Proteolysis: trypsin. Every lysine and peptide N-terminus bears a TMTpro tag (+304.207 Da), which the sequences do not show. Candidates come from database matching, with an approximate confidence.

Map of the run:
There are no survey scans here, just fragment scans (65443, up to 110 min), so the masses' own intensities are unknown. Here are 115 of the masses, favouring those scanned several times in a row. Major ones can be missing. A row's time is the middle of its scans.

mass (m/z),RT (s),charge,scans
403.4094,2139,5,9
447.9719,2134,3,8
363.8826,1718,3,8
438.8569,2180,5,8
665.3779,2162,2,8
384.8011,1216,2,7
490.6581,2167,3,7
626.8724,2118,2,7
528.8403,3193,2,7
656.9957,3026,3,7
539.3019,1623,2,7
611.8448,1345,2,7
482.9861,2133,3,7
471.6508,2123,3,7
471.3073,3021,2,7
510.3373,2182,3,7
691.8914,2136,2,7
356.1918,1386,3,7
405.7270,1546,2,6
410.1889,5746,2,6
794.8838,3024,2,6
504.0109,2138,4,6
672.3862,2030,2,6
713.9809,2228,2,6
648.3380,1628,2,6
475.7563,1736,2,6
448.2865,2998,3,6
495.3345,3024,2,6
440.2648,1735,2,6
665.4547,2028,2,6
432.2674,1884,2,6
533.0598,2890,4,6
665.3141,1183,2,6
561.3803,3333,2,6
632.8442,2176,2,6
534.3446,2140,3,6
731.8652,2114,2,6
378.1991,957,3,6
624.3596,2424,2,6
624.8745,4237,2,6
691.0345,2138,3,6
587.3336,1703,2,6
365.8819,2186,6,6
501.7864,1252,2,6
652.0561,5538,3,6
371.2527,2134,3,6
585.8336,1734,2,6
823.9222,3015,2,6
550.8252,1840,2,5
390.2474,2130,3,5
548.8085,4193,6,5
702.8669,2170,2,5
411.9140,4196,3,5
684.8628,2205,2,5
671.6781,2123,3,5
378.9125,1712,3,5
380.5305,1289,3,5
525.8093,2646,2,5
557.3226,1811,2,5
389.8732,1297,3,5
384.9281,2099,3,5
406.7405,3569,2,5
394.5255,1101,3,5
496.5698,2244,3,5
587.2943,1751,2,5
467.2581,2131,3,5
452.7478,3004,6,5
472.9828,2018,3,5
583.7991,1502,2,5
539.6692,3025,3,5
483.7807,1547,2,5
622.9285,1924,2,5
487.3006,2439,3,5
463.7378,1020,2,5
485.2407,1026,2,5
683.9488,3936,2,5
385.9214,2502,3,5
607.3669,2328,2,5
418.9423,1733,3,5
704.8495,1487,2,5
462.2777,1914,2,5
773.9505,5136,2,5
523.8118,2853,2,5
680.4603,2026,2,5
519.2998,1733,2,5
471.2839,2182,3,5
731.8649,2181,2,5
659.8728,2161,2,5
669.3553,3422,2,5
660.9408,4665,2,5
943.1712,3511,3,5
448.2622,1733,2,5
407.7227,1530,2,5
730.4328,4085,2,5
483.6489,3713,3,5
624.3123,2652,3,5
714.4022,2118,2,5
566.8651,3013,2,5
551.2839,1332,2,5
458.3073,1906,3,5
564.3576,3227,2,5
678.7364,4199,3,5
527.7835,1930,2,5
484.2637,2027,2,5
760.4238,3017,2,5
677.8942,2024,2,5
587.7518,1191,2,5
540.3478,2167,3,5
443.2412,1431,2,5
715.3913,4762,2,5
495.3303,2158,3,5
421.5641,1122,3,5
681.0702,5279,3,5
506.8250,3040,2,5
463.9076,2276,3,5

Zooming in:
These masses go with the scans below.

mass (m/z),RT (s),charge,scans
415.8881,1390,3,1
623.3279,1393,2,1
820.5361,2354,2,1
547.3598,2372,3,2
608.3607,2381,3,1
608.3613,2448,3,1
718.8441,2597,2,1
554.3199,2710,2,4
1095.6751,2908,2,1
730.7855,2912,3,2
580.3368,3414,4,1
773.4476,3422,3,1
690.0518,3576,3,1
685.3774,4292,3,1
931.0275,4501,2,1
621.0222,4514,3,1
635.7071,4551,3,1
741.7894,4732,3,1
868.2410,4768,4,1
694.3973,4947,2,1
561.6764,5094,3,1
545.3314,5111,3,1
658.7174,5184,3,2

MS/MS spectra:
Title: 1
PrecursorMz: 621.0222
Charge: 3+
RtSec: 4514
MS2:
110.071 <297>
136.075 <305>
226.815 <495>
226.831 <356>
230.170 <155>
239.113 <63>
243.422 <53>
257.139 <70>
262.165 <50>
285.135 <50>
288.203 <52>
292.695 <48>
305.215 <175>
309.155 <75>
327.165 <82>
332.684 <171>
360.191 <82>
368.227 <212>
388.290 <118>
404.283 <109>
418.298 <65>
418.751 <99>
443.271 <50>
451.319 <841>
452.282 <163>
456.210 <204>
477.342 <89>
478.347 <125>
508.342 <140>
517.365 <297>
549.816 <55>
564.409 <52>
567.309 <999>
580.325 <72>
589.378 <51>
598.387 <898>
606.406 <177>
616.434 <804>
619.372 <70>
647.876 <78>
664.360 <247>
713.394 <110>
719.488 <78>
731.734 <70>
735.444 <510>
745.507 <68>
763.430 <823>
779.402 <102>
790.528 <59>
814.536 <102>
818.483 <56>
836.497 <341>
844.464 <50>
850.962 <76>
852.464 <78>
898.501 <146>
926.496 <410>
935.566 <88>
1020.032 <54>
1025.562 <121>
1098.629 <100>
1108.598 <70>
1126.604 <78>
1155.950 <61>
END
Candidates: {"FDPVYVTHFK": "secure"}
Peak assignments:
110.071 H immonium
136.075 Y immonium
239.113 internal TH
257.139 internal HF-CO
285.135 internal HF
305.215 cleaved tag
360.191 internal PVY
368.227 y3^2
418.751 y4^2
451.319 y1
452.282 b1
549.816 y6^2
567.309 b2
598.387 y2
647.876 y8^2
664.360 b3
735.444 y3
763.430 b4
818.483 y4-H2O
836.497 y4
898.501 a5
926.496 b5
935.566 y5
1025.562 b6
1098.629 y6
1108.598 b7-H2O
1126.604 b7

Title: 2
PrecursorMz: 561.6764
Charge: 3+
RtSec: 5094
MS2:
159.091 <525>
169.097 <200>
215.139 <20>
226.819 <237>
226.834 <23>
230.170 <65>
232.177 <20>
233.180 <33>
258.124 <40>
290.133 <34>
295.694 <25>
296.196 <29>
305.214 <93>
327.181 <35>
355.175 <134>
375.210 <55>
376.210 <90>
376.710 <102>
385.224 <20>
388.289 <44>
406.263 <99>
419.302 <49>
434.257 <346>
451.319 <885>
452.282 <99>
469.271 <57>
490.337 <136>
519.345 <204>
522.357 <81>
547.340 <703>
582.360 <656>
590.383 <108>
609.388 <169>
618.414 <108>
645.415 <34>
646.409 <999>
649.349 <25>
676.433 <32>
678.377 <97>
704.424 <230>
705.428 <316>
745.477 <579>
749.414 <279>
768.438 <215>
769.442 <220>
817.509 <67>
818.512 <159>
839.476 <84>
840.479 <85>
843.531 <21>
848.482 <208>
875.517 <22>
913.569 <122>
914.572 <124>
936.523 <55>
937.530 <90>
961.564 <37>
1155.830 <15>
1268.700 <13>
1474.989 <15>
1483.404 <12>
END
Candidates: {"ELVVPAWMK via the M+2 peak": "probable"}
Peak assignments:
159.091 W immonium
169.097 internal PA
258.124 internal AW
296.196 internal VVP
305.214 cleaved tag
355.175 internal PAW
376.210 y3-NH3^2
376.710 y3-NH3^2+i
406.263 a1
434.257 b1
451.319 y1
519.345 a2
547.340 b2
582.360 y2
618.414 a3
646.409 b3
745.477 b4
768.438 y3
769.442 y3+i
839.476 y4
840.479 y4+i
913.569 b6
914.572 b6+i
936.523 y5
937.530 y5+i

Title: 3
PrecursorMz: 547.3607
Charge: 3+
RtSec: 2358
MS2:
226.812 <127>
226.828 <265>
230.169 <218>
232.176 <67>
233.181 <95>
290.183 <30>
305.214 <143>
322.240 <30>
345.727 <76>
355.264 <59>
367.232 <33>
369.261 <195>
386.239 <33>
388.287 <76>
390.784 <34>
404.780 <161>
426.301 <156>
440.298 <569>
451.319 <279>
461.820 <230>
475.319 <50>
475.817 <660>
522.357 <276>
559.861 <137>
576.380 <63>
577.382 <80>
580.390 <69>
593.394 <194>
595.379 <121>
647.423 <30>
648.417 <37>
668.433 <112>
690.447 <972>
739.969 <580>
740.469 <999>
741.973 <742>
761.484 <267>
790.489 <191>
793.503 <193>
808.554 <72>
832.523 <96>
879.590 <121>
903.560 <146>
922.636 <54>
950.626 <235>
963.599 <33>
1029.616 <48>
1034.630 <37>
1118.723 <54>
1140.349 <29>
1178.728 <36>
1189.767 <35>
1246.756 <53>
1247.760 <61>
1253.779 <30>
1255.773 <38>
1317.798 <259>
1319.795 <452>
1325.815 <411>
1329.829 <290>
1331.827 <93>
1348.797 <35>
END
Candidates: {"KAAAPAAK": "secure"}
Peak assignments:
305.214 cleaved tag
345.727 y4^2
369.261 b1^2
404.780 b2^2
440.298 b3^2
451.319 y1
475.817 b4^2
522.357 y2
559.861 b6^2
593.394 y3
595.379 b7^2
690.447 y4
761.484 y5
808.554 b2
832.523 y6
879.590 b3
903.560 y7
922.636 a4
950.626 b4
1118.723 b6

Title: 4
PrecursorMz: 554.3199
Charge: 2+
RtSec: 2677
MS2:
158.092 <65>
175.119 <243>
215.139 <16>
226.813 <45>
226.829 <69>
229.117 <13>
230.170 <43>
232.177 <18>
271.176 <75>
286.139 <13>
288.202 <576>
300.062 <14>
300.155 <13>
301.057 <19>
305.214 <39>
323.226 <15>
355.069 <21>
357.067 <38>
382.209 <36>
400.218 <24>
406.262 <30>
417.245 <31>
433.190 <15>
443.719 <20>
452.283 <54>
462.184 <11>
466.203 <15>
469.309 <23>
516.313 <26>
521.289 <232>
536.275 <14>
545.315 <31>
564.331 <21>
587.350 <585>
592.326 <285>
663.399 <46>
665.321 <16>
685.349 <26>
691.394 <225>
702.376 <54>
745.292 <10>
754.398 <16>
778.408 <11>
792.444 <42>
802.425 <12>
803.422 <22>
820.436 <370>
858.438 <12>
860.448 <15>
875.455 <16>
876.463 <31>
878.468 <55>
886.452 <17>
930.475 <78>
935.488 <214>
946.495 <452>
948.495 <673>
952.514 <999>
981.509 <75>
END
Candidates: {"TDAVELR": "secure"}
Peak assignments:
158.092 y1-NH3
175.119 y1
229.117 internal VE
271.176 y2-NH3
286.139 internal DAV
288.202 y2
300.155 internal AVE
305.214 cleaved tag
400.218 y3-NH3
406.262 b1
417.245 y3
516.313 y4
521.289 b2
545.315 parent-H2O^2
564.331 a3
587.350 y5
592.326 b3
663.399 a4
685.349 y6-NH3
691.394 b4
702.376 y6
792.444 a5
802.425 b5-H2O
820.436 b5

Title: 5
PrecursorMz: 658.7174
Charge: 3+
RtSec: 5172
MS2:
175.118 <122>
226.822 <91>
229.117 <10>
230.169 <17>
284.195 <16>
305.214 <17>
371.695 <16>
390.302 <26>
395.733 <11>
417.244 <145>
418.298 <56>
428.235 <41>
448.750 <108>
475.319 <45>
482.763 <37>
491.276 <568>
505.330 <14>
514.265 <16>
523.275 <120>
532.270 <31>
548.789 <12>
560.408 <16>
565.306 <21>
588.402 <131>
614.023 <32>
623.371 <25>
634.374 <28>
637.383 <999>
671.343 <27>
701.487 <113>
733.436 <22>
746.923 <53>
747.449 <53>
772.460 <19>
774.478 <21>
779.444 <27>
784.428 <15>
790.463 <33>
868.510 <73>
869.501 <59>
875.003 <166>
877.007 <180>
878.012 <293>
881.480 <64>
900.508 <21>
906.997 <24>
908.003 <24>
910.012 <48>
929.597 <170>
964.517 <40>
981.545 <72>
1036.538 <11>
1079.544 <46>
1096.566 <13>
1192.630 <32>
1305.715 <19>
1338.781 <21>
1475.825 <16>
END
Candidates: {"IGLLLDM(ox)PLRDIER": "secure"}
Peak assignments:
175.118 y1
284.195 internal GLL
305.214 cleaved tag
390.302 a1
417.244 y3
418.298 b1
475.319 b2
491.276 y8-CH4SO^2
514.265 y4-H2O
523.275 y8^2
532.270 y4
560.408 a3
588.402 b3
637.383 parent-CH4SO^3
671.343 y5-NH3
701.487 b4
779.444 b11^2
784.428 y6-NH3
881.480 y7-NH3
900.508 b13^2
929.597 b6
981.545 y8-CH4SO
1096.566 y9-CH4SO

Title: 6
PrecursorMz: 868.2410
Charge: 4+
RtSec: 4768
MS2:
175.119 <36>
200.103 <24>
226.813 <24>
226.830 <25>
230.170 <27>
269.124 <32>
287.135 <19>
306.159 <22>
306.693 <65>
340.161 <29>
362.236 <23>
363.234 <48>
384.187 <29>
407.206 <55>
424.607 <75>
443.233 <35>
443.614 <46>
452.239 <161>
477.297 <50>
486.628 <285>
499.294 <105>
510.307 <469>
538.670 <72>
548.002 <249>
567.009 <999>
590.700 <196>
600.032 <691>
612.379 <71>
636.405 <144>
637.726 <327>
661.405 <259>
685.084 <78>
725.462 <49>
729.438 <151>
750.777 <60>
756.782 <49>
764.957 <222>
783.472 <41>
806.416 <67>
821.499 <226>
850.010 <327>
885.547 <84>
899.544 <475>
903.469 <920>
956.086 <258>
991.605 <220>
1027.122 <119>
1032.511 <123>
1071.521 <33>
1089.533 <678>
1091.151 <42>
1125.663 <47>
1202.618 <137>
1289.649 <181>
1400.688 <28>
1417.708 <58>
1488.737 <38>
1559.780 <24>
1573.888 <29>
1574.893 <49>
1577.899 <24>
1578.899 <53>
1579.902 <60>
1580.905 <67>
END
Candidates: {"GHIINKGEAIGVIAAQSIGEPGTQLTMR": "secure"}
Peak assignments:
175.119 y1
200.103 internal AQ
269.124 internal AQS-H2O
287.135 internal AQS
306.159 y2
306.693 b3^2
362.236 b1
363.234 b4^2
384.187 internal PGTQ
407.206 y3
424.607 b6^3
443.233 y8-H2O^2
443.614 b7^3
452.239 y8^2
486.628 b8^3
499.294 b2
510.307 b9^3
548.002 b10^3
567.009 b11^3
600.032 b12^3
612.379 b3
636.405 b6^2
637.726 b13^3
661.405 b14^3
685.084 b15^3
725.462 b4
729.438 b8^2
756.782 b17^3
764.957 b9^2
806.416 y7
821.499 b10^2
850.010 b11^2
899.544 b12^2
903.469 y8
956.086 b13^2
991.605 b14^2
1027.122 b15^2
1032.511 y9
1071.521 y10-H2O
1089.533 y10
1091.151 b16^2
1125.663 b17-H2O^2
1202.618 y11
1289.649 y12
1400.688 y13-NH3
1417.708 y13
1488.737 y14
1559.780 y15
1573.888 b26-H2O^2

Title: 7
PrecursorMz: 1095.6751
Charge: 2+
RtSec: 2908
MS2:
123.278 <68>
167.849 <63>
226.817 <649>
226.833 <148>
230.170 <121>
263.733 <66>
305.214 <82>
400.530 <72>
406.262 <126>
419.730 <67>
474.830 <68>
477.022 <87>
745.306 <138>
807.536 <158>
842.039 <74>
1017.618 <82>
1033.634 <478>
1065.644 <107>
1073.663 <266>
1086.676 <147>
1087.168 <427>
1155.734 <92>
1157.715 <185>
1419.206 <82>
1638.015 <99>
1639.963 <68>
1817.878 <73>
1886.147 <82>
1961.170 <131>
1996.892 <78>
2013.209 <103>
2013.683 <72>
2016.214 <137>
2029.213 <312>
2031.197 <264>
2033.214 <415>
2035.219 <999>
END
Candidates: {"TFTAKPETVKR": "secure"}
Peak assignments:
305.214 cleaved tag
406.262 b1
807.536 y4
1033.634 y6
1086.676 parent-H2O^2
1087.168 parent-NH3^2
1157.715 b5
1638.015 y9
2016.214 b10

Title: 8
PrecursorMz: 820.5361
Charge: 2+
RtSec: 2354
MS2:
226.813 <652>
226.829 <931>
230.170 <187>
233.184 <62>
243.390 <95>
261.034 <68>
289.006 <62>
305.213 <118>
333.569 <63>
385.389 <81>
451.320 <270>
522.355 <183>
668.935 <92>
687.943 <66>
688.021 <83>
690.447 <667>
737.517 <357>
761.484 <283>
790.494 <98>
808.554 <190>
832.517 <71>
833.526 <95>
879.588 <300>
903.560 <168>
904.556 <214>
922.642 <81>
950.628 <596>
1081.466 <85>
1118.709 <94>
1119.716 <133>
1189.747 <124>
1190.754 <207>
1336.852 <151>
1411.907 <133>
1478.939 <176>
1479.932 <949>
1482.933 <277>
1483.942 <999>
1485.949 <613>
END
Same neutral mass as scan 3, at another charge and at about the same time. The peaks in common include scan 3's b4, b6, y1, y2, y4, y5, y6 and y7.
Candidates: {"KAAAPAAK": "secure"}
Peak assignments:
305.213 cleaved tag
451.320 y1
522.355 y2
690.447 y4
737.517 b1
761.484 y5
808.554 b2
832.517 y6
879.588 b3
903.560 y7
950.628 b4
1118.709 b6
1189.747 b7

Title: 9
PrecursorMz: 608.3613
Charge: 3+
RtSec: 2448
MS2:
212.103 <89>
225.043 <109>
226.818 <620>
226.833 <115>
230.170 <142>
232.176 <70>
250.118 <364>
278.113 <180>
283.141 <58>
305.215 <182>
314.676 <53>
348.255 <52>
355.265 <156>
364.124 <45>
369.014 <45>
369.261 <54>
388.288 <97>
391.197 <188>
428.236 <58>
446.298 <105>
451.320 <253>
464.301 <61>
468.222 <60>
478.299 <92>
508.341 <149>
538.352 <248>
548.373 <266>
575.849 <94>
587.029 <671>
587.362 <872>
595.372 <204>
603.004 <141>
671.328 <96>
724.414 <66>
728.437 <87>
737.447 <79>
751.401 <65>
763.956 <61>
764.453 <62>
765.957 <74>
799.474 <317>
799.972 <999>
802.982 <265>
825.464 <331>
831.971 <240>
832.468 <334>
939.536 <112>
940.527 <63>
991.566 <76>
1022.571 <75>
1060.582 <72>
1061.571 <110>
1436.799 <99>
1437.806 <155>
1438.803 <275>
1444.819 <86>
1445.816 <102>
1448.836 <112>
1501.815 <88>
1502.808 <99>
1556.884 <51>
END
Candidates: {"KM(ox)AMQASK": "probable"}
Peak assignments:
305.215 cleaved tag
369.261 b1^2
451.320 y1
478.299 b3^2
538.352 y2
587.029 parent-CH4SO^3
587.362 parent-CH4SO^3+i
737.447 y4

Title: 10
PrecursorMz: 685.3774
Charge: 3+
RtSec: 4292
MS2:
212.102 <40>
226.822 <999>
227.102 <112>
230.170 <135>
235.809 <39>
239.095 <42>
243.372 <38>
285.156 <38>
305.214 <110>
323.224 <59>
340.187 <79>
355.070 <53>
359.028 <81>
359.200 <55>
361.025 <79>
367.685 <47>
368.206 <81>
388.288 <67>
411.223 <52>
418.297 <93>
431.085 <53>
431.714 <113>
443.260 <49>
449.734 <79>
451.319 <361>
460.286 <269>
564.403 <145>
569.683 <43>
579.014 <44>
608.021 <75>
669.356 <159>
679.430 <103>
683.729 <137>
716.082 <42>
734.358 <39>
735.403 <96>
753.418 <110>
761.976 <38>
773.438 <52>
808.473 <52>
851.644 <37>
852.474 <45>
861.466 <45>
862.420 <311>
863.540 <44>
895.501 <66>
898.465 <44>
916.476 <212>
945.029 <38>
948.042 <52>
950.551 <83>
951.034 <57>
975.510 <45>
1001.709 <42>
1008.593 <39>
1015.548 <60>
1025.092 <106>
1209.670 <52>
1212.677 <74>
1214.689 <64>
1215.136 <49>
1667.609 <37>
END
Candidates: {"AGDDAAGLAISEN(deam)LK": "secure"}
Peak assignments:
305.214 cleaved tag
451.319 y1
564.403 y2
679.430 y3
734.358 b5
808.473 y4
862.420 b7
895.501 y5
975.510 b8
1008.593 y6

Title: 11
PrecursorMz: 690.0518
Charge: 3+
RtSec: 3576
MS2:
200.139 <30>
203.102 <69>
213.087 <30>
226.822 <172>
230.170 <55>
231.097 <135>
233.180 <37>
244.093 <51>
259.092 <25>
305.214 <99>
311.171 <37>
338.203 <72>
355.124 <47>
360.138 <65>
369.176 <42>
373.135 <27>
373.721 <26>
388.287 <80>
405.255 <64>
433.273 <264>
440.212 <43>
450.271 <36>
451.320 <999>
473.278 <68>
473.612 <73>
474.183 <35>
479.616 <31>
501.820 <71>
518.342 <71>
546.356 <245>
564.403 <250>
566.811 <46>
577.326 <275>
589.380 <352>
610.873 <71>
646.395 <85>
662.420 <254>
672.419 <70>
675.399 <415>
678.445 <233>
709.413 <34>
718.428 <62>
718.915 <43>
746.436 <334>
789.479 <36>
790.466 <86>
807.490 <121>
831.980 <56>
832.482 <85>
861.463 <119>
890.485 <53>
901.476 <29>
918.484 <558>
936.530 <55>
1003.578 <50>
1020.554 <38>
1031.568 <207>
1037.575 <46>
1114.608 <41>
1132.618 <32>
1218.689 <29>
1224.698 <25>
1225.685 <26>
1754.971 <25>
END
Candidates: {"QIEAN(deam)GITEENIK": "secure"}
Peak assignments:
203.102 internal TE-CO
213.087 internal TE-H2O
231.097 internal TE
244.093 internal EN
259.092 internal EE
305.214 cleaved tag
355.124 internal EEN-H2O
360.138 internal TEE
373.135 internal EEN
433.273 b1
451.320 y1
474.183 internal TEEN
546.356 b2
564.403 y2
675.399 b3
678.445 y3
746.436 b4
789.479 y4-H2O
790.466 y4-NH3
807.490 y4
861.463 b5
890.485 a6
918.484 b6
936.530 y5
1003.578 a7
1020.554 y6-NH3
1031.568 b7
1037.575 y6
1114.608 b8-H2O
1132.618 b8

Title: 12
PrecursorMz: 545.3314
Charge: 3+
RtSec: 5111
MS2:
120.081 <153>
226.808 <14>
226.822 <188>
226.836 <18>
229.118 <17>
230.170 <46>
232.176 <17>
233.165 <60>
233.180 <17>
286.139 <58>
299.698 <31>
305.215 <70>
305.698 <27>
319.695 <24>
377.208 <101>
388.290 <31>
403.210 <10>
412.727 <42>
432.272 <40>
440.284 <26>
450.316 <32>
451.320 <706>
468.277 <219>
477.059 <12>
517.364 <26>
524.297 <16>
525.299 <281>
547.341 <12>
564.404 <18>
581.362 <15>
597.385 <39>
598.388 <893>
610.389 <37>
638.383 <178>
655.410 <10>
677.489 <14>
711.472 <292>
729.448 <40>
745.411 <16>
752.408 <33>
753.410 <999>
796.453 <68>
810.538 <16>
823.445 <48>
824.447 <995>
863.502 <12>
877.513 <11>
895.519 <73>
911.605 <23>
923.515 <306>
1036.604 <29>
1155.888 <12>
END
Candidates: {"YGIDAVLFK": "secure"}
Peak assignments:
120.081 F immonium
229.118 internal ID
286.139 internal GID
299.698 y2^2
305.215 cleaved tag
440.284 a1
451.320 y1
468.277 b1
525.299 b2
581.362 y2-NH3
598.388 y2
610.389 a3
638.383 b3
711.472 y3
753.410 b4
796.453 a5
810.538 y4
824.447 b5
895.519 a6
923.515 b6
1036.604 b7

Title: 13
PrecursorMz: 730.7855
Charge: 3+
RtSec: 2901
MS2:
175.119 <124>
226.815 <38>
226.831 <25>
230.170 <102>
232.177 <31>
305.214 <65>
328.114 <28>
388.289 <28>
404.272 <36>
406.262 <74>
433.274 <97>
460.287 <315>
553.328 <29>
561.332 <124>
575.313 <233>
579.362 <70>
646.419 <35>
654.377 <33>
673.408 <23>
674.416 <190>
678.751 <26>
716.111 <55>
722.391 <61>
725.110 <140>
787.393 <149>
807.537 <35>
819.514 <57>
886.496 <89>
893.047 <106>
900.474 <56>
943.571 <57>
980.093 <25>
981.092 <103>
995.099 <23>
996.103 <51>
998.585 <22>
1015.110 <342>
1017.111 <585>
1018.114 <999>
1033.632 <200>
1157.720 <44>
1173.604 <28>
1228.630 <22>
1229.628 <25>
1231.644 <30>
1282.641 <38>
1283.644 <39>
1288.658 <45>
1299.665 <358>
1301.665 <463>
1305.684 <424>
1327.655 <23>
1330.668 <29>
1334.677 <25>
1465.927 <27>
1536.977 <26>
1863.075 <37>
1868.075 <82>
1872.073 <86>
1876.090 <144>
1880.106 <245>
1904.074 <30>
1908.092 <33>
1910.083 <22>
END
The same neutral mass as scan 7, in a different charge state and at about the same time. Recurring here: that scan's b1, b5, y4 and y6.
Candidates: {"TFTAKPETVKR": "secure"}
Peak assignments:
175.119 y1
305.214 cleaved tag
404.272 y4^2
406.262 b1
553.328 b2
579.362 b5^2
654.377 b3
725.110 parent-NH3^3
807.537 y4
819.514 y9^2
893.047 y10^2
1033.632 y6
1157.720 b5
1465.927 y7
1536.977 y8

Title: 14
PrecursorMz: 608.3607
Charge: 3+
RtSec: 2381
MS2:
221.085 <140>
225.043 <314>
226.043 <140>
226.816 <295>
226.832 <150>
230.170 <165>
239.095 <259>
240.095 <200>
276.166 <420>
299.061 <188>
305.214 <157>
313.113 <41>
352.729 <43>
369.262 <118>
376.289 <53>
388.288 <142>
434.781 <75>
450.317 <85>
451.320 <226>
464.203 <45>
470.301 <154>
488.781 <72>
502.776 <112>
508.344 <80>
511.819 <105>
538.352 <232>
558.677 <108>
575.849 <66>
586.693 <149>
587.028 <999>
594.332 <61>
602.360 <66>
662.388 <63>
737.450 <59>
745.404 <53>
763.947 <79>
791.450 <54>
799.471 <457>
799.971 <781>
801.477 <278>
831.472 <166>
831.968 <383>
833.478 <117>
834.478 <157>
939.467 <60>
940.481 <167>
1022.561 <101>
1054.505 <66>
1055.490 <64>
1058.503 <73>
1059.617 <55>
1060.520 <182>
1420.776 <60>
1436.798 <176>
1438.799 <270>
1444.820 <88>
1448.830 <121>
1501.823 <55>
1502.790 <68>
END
Same precursor as scan 9. A modification may sit on another residue here, which would move the fragments between the two sites. Recurring here: that scan's b1^2, y1, y2 and y4.
Candidates: {"KMAM(ox)QASK": "probable"}
Peak assignments:
305.214 cleaved tag
369.262 b1^2
434.781 b2^2
451.320 y1
470.301 b3^2
538.352 y2
587.028 parent-CH4SO^3
602.360 parent-H2O^3
737.450 y4
1022.561 y7-CH4SO

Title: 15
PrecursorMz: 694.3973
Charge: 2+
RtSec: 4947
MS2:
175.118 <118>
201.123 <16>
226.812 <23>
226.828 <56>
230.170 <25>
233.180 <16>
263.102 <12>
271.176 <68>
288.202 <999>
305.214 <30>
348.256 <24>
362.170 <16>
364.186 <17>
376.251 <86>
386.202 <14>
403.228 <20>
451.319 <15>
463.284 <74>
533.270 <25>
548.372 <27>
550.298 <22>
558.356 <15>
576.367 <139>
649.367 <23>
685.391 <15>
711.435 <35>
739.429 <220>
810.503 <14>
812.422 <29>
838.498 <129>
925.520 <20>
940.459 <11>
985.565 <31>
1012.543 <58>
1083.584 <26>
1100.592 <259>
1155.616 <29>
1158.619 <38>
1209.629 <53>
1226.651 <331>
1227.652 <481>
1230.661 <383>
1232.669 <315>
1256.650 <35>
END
Candidates: {"ASLYVFDLR": "secure"}
Peak assignments:
175.118 y1
201.123 internal SL
263.102 internal FD
271.176 y2-NH3
288.202 y2
305.214 cleaved tag
348.256 a1
362.170 internal VFD
364.186 internal SLY
376.251 b1
386.202 y3-NH3
403.228 y3
463.284 b2
533.270 y4-NH3
548.372 a3
550.298 y4
558.356 b3-H2O
576.367 b3
649.367 y5
685.391 parent-H2O^2
711.435 a4
739.429 b4
810.503 a5
812.422 y6
838.498 b5
925.520 y7
985.565 b6
1012.543 y8
1100.592 b7

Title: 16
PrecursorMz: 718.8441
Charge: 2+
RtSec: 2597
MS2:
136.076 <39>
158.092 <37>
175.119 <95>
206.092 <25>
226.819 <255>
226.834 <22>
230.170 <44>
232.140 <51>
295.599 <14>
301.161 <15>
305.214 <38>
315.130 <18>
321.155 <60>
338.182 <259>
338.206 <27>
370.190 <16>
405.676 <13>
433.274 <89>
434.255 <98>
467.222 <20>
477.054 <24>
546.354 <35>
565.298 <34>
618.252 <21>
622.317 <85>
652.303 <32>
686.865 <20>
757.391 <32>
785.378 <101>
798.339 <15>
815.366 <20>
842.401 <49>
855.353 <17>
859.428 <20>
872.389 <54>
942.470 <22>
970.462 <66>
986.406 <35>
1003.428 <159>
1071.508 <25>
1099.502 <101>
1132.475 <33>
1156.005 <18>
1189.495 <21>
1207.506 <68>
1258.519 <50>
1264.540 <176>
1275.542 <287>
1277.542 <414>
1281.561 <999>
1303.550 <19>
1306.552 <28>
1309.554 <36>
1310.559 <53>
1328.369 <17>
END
Candidates: {"EMGYGQEYR": "secure"}
Peak assignments:
136.076 Y immonium
158.092 y1-NH3
175.119 y1
305.214 cleaved tag
315.130 internal GQE
321.155 y2-NH3
338.182 y2
434.255 b1
467.222 y3
565.298 b2
622.317 b3
652.303 y5
785.378 b4
798.339 y6-NH3
815.366 y6
842.401 b5
872.389 y7
942.470 a6
970.462 b6
986.406 y8-NH3
1003.428 y8
1071.508 a7
1099.502 b7

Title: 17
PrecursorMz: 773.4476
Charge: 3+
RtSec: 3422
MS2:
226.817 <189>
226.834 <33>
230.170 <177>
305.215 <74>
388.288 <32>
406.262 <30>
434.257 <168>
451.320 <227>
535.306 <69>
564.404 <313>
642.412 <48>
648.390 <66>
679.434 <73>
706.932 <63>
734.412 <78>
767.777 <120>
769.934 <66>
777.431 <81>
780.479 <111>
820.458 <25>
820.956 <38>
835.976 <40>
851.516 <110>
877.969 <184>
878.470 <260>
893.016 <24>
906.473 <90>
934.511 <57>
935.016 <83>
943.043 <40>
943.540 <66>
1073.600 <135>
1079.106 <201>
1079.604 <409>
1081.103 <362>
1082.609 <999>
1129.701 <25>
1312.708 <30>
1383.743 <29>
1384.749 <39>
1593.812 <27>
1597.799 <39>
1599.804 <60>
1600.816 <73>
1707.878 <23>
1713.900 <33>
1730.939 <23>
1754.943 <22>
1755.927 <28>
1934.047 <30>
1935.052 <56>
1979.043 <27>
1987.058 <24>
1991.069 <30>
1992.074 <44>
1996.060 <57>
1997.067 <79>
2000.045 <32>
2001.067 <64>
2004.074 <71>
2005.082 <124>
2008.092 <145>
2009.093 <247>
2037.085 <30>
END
Candidates: {"ETLEEEKATDIK": "secure"}
Peak assignments:
305.215 cleaved tag
406.262 a1
434.257 b1
451.320 y1
535.306 b2
564.404 y2
642.412 y6^2
648.390 b3
679.434 y3
706.932 y7^2
734.412 b7^2
767.777 parent-NH3^3
769.934 b8^2
777.431 b4
780.479 y4
820.458 b9^2
820.956 b9^2+i
835.976 y9^2
851.516 y5
877.969 b10^2
878.470 b10^2+i
906.473 b5
934.511 b11^2
935.016 b11^2+i
943.043 y11^2
943.540 y11^2+i
1754.943 b10

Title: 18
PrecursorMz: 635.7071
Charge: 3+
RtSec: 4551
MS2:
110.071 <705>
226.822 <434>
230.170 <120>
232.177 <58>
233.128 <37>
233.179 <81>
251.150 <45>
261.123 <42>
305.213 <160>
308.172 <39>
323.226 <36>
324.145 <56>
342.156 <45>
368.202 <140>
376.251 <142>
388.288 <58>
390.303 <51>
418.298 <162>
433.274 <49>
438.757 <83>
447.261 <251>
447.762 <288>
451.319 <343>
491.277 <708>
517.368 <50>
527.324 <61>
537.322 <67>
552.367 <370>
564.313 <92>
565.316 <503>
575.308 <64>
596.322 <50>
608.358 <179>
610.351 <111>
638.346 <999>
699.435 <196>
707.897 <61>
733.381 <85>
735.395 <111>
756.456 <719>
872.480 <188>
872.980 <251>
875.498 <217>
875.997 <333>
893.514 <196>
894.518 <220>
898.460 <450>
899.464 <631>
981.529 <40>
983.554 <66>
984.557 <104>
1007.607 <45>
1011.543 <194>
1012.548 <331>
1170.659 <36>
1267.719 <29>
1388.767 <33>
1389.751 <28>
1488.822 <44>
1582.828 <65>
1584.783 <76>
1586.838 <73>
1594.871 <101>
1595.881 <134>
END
Candidates: {"IVGYDEIFGRK": "probable"}
Peak assignments:
305.213 cleaved tag
390.303 a1
418.298 b1
451.319 y1
517.368 b2
527.324 y6^2
735.395 y10-H2O^2
981.529 b6
1388.767 y9
Probable co-eluting peptide: ADFPYLHGFTK [z=3] - b2 491.277, y2 552.367, b3 638.346, y3 699.435, y4 756.456, y5 893.514, b5 898.460, b6 1011.543

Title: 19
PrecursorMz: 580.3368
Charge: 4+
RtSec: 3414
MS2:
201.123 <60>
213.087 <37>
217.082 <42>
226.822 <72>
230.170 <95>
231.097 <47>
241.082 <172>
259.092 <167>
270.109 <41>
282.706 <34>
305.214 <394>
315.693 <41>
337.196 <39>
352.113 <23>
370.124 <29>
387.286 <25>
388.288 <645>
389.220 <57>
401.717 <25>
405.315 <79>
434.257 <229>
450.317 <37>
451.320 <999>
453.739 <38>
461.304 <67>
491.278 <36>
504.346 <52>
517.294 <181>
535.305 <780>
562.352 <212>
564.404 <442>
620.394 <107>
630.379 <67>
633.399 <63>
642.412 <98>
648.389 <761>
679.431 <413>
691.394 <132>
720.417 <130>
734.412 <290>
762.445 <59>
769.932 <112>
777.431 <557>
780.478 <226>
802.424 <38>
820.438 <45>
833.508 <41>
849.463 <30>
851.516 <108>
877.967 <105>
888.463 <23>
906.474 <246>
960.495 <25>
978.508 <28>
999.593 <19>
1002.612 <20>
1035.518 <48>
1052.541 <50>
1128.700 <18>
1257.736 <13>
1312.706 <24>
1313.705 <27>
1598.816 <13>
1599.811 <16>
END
The same neutral mass as scan 17, in a different charge state and at about the same time. Recurring here: scan 17's b8^2, b10^2, y1, y2, y3, y4, y5 and y6^2.
Candidates: {"ETLEEEKATDIK": "secure"}
Peak assignments:
217.082 internal TD
231.097 internal EE-CO
241.082 internal EE-H2O
259.092 internal EE
282.706 y2^2
305.214 cleaved tag
434.257 b1
451.320 y1
504.346 internal KA
517.294 b2-H2O
535.305 b2
562.352 internal EK
564.404 y2
620.394 a3
630.379 b3-H2O
642.412 y6^2
648.389 b3
679.431 y3
691.394 internal EEK
720.417 internal KATD
734.412 b7^2
762.445 y8-H2O^2
769.932 b8^2
777.431 b4
780.478 y4
820.438 internal EEEK
833.508 y5-H2O
851.516 y5
877.967 b10^2
888.463 b5-H2O
906.474 b5
1035.518 b6

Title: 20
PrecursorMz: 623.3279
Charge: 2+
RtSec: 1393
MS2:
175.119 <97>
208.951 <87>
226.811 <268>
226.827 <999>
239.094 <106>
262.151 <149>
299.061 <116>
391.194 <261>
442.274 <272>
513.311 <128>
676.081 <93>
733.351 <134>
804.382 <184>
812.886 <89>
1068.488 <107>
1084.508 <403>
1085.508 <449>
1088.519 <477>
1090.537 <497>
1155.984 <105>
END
Candidates: {"HAIGGDESR": "secure"}
Peak assignments:
175.119 y1
262.151 y2
391.194 y3
442.274 b1
513.311 b2
733.351 y7
804.382 y8

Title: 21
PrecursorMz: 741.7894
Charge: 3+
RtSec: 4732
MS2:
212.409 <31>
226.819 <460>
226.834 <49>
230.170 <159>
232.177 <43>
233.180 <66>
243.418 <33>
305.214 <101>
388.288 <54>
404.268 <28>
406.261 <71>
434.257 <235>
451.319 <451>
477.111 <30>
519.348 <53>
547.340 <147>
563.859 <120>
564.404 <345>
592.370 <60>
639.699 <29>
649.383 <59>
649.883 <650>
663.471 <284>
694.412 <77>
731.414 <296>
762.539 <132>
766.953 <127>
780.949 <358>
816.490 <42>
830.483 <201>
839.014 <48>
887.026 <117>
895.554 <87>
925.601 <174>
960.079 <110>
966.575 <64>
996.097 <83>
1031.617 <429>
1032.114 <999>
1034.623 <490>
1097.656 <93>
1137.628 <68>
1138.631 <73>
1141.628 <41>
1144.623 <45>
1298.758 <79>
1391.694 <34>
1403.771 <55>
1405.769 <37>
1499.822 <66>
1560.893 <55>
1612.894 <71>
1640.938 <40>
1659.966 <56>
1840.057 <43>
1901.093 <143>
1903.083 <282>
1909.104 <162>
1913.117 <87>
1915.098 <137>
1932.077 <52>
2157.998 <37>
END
Candidates: {"ELFKGDYVVLK": "secure"}
Peak assignments:
305.214 cleaved tag
406.261 a1
434.257 b1
451.319 y1
519.348 a2
547.340 b2
563.859 b4^2
564.404 y2
592.370 b5^2
649.883 b6^2
663.471 y3
694.412 b3
731.414 b7^2
762.539 y4
780.949 b8^2
830.483 b9^2
839.014 y9^2
887.026 b10^2
895.554 y10^2
925.601 y5
1097.656 y7
1298.758 b6
1560.893 b8
1659.966 b9

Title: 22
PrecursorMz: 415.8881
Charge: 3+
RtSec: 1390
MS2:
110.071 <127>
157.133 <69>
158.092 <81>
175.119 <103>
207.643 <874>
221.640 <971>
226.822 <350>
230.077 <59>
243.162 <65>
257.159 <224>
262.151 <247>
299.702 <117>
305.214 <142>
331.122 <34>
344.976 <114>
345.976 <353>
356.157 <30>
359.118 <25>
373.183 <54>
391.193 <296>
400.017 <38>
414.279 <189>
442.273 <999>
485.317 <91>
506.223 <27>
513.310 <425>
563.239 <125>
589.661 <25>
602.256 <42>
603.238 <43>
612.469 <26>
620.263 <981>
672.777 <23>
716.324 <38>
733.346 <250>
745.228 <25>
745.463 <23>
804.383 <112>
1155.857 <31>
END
The same neutral mass as scan 20, in a different charge state and at about the same time. Shared peaks include scan 20's b1, b2, y1, y2, y3, y7 and y8.
Candidates: {"HAIGGDESR": "secure"}
Peak assignments:
110.071 H immonium
158.092 y1-NH3
175.119 y1
221.640 b1^2
230.077 internal GGD
257.159 b2^2
262.151 y2
305.214 cleaved tag
359.118 internal GGDE
373.183 y3-H2O
391.193 y3
414.279 a1
442.273 b1
485.317 a2
506.223 y4
513.310 b2
563.239 y5
602.256 y6-H2O
603.238 y6-NH3
620.263 y6
716.324 y7-NH3
733.346 y7
804.383 y8

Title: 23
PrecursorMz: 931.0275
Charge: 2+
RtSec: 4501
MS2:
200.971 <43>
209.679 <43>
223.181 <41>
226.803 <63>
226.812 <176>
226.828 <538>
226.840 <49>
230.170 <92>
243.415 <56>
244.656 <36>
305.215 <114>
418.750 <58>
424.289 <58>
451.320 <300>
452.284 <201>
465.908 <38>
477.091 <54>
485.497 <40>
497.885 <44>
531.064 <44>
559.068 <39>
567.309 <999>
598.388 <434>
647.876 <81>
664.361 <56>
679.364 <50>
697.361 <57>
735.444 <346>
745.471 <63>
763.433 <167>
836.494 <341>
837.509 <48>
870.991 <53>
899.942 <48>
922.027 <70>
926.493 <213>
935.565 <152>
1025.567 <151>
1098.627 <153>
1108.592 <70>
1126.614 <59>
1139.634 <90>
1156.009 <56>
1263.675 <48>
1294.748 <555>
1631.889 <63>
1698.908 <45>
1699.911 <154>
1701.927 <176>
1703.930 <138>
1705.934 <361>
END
Same neutral mass as scan 1, at another charge and at about the same time. The peaks in common include that scan's b7, y1, y2, y3, y4, y5, y6 and y8^2.
Candidates: {"FDPVYVTHFK": "secure"}
Peak assignments:
305.215 cleaved tag
424.289 a1
451.320 y1
452.284 b1
567.309 b2
598.388 y2
647.876 y8^2
664.361 b3
735.444 y3
763.433 b4
836.494 y4
922.027 parent-H2O^2
926.493 b5
935.565 y5
1025.567 b6
1098.627 y6
1108.592 b7-H2O
1126.614 b7
1263.675 b8
1294.748 y8

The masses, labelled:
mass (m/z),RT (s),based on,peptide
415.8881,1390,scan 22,HAIGGDESR
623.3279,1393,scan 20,HAIGGDESR
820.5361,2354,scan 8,KAAAPAAK
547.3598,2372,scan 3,KAAAPAAK
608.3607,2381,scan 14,KMAM(ox)QASK
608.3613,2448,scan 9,KM(ox)AMQASK
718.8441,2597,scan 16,EMGYGQEYR
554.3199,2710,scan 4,TDAVELR
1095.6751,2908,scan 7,TFTAKPETVKR
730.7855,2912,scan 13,TFTAKPETVKR
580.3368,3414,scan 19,ETLEEEKATDIK
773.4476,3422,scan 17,ETLEEEKATDIK
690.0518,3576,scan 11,QIEAN(deam)GITEENIK
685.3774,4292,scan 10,AGDDAAGLAISEN(deam)LK
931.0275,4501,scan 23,FDPVYVTHFK
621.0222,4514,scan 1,FDPVYVTHFK
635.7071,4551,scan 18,IVGYDEIFGRK
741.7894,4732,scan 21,ELFKGDYVVLK
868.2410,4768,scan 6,GHIINKGEAIGVIAAQSIGEPGTQLTMR
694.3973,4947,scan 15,ASLYVFDLR
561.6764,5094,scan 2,ELVVPAWMK via the M+2 peak
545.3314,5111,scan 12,YGIDAVLFK
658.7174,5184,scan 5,IGLLLDM(ox)PLRDIER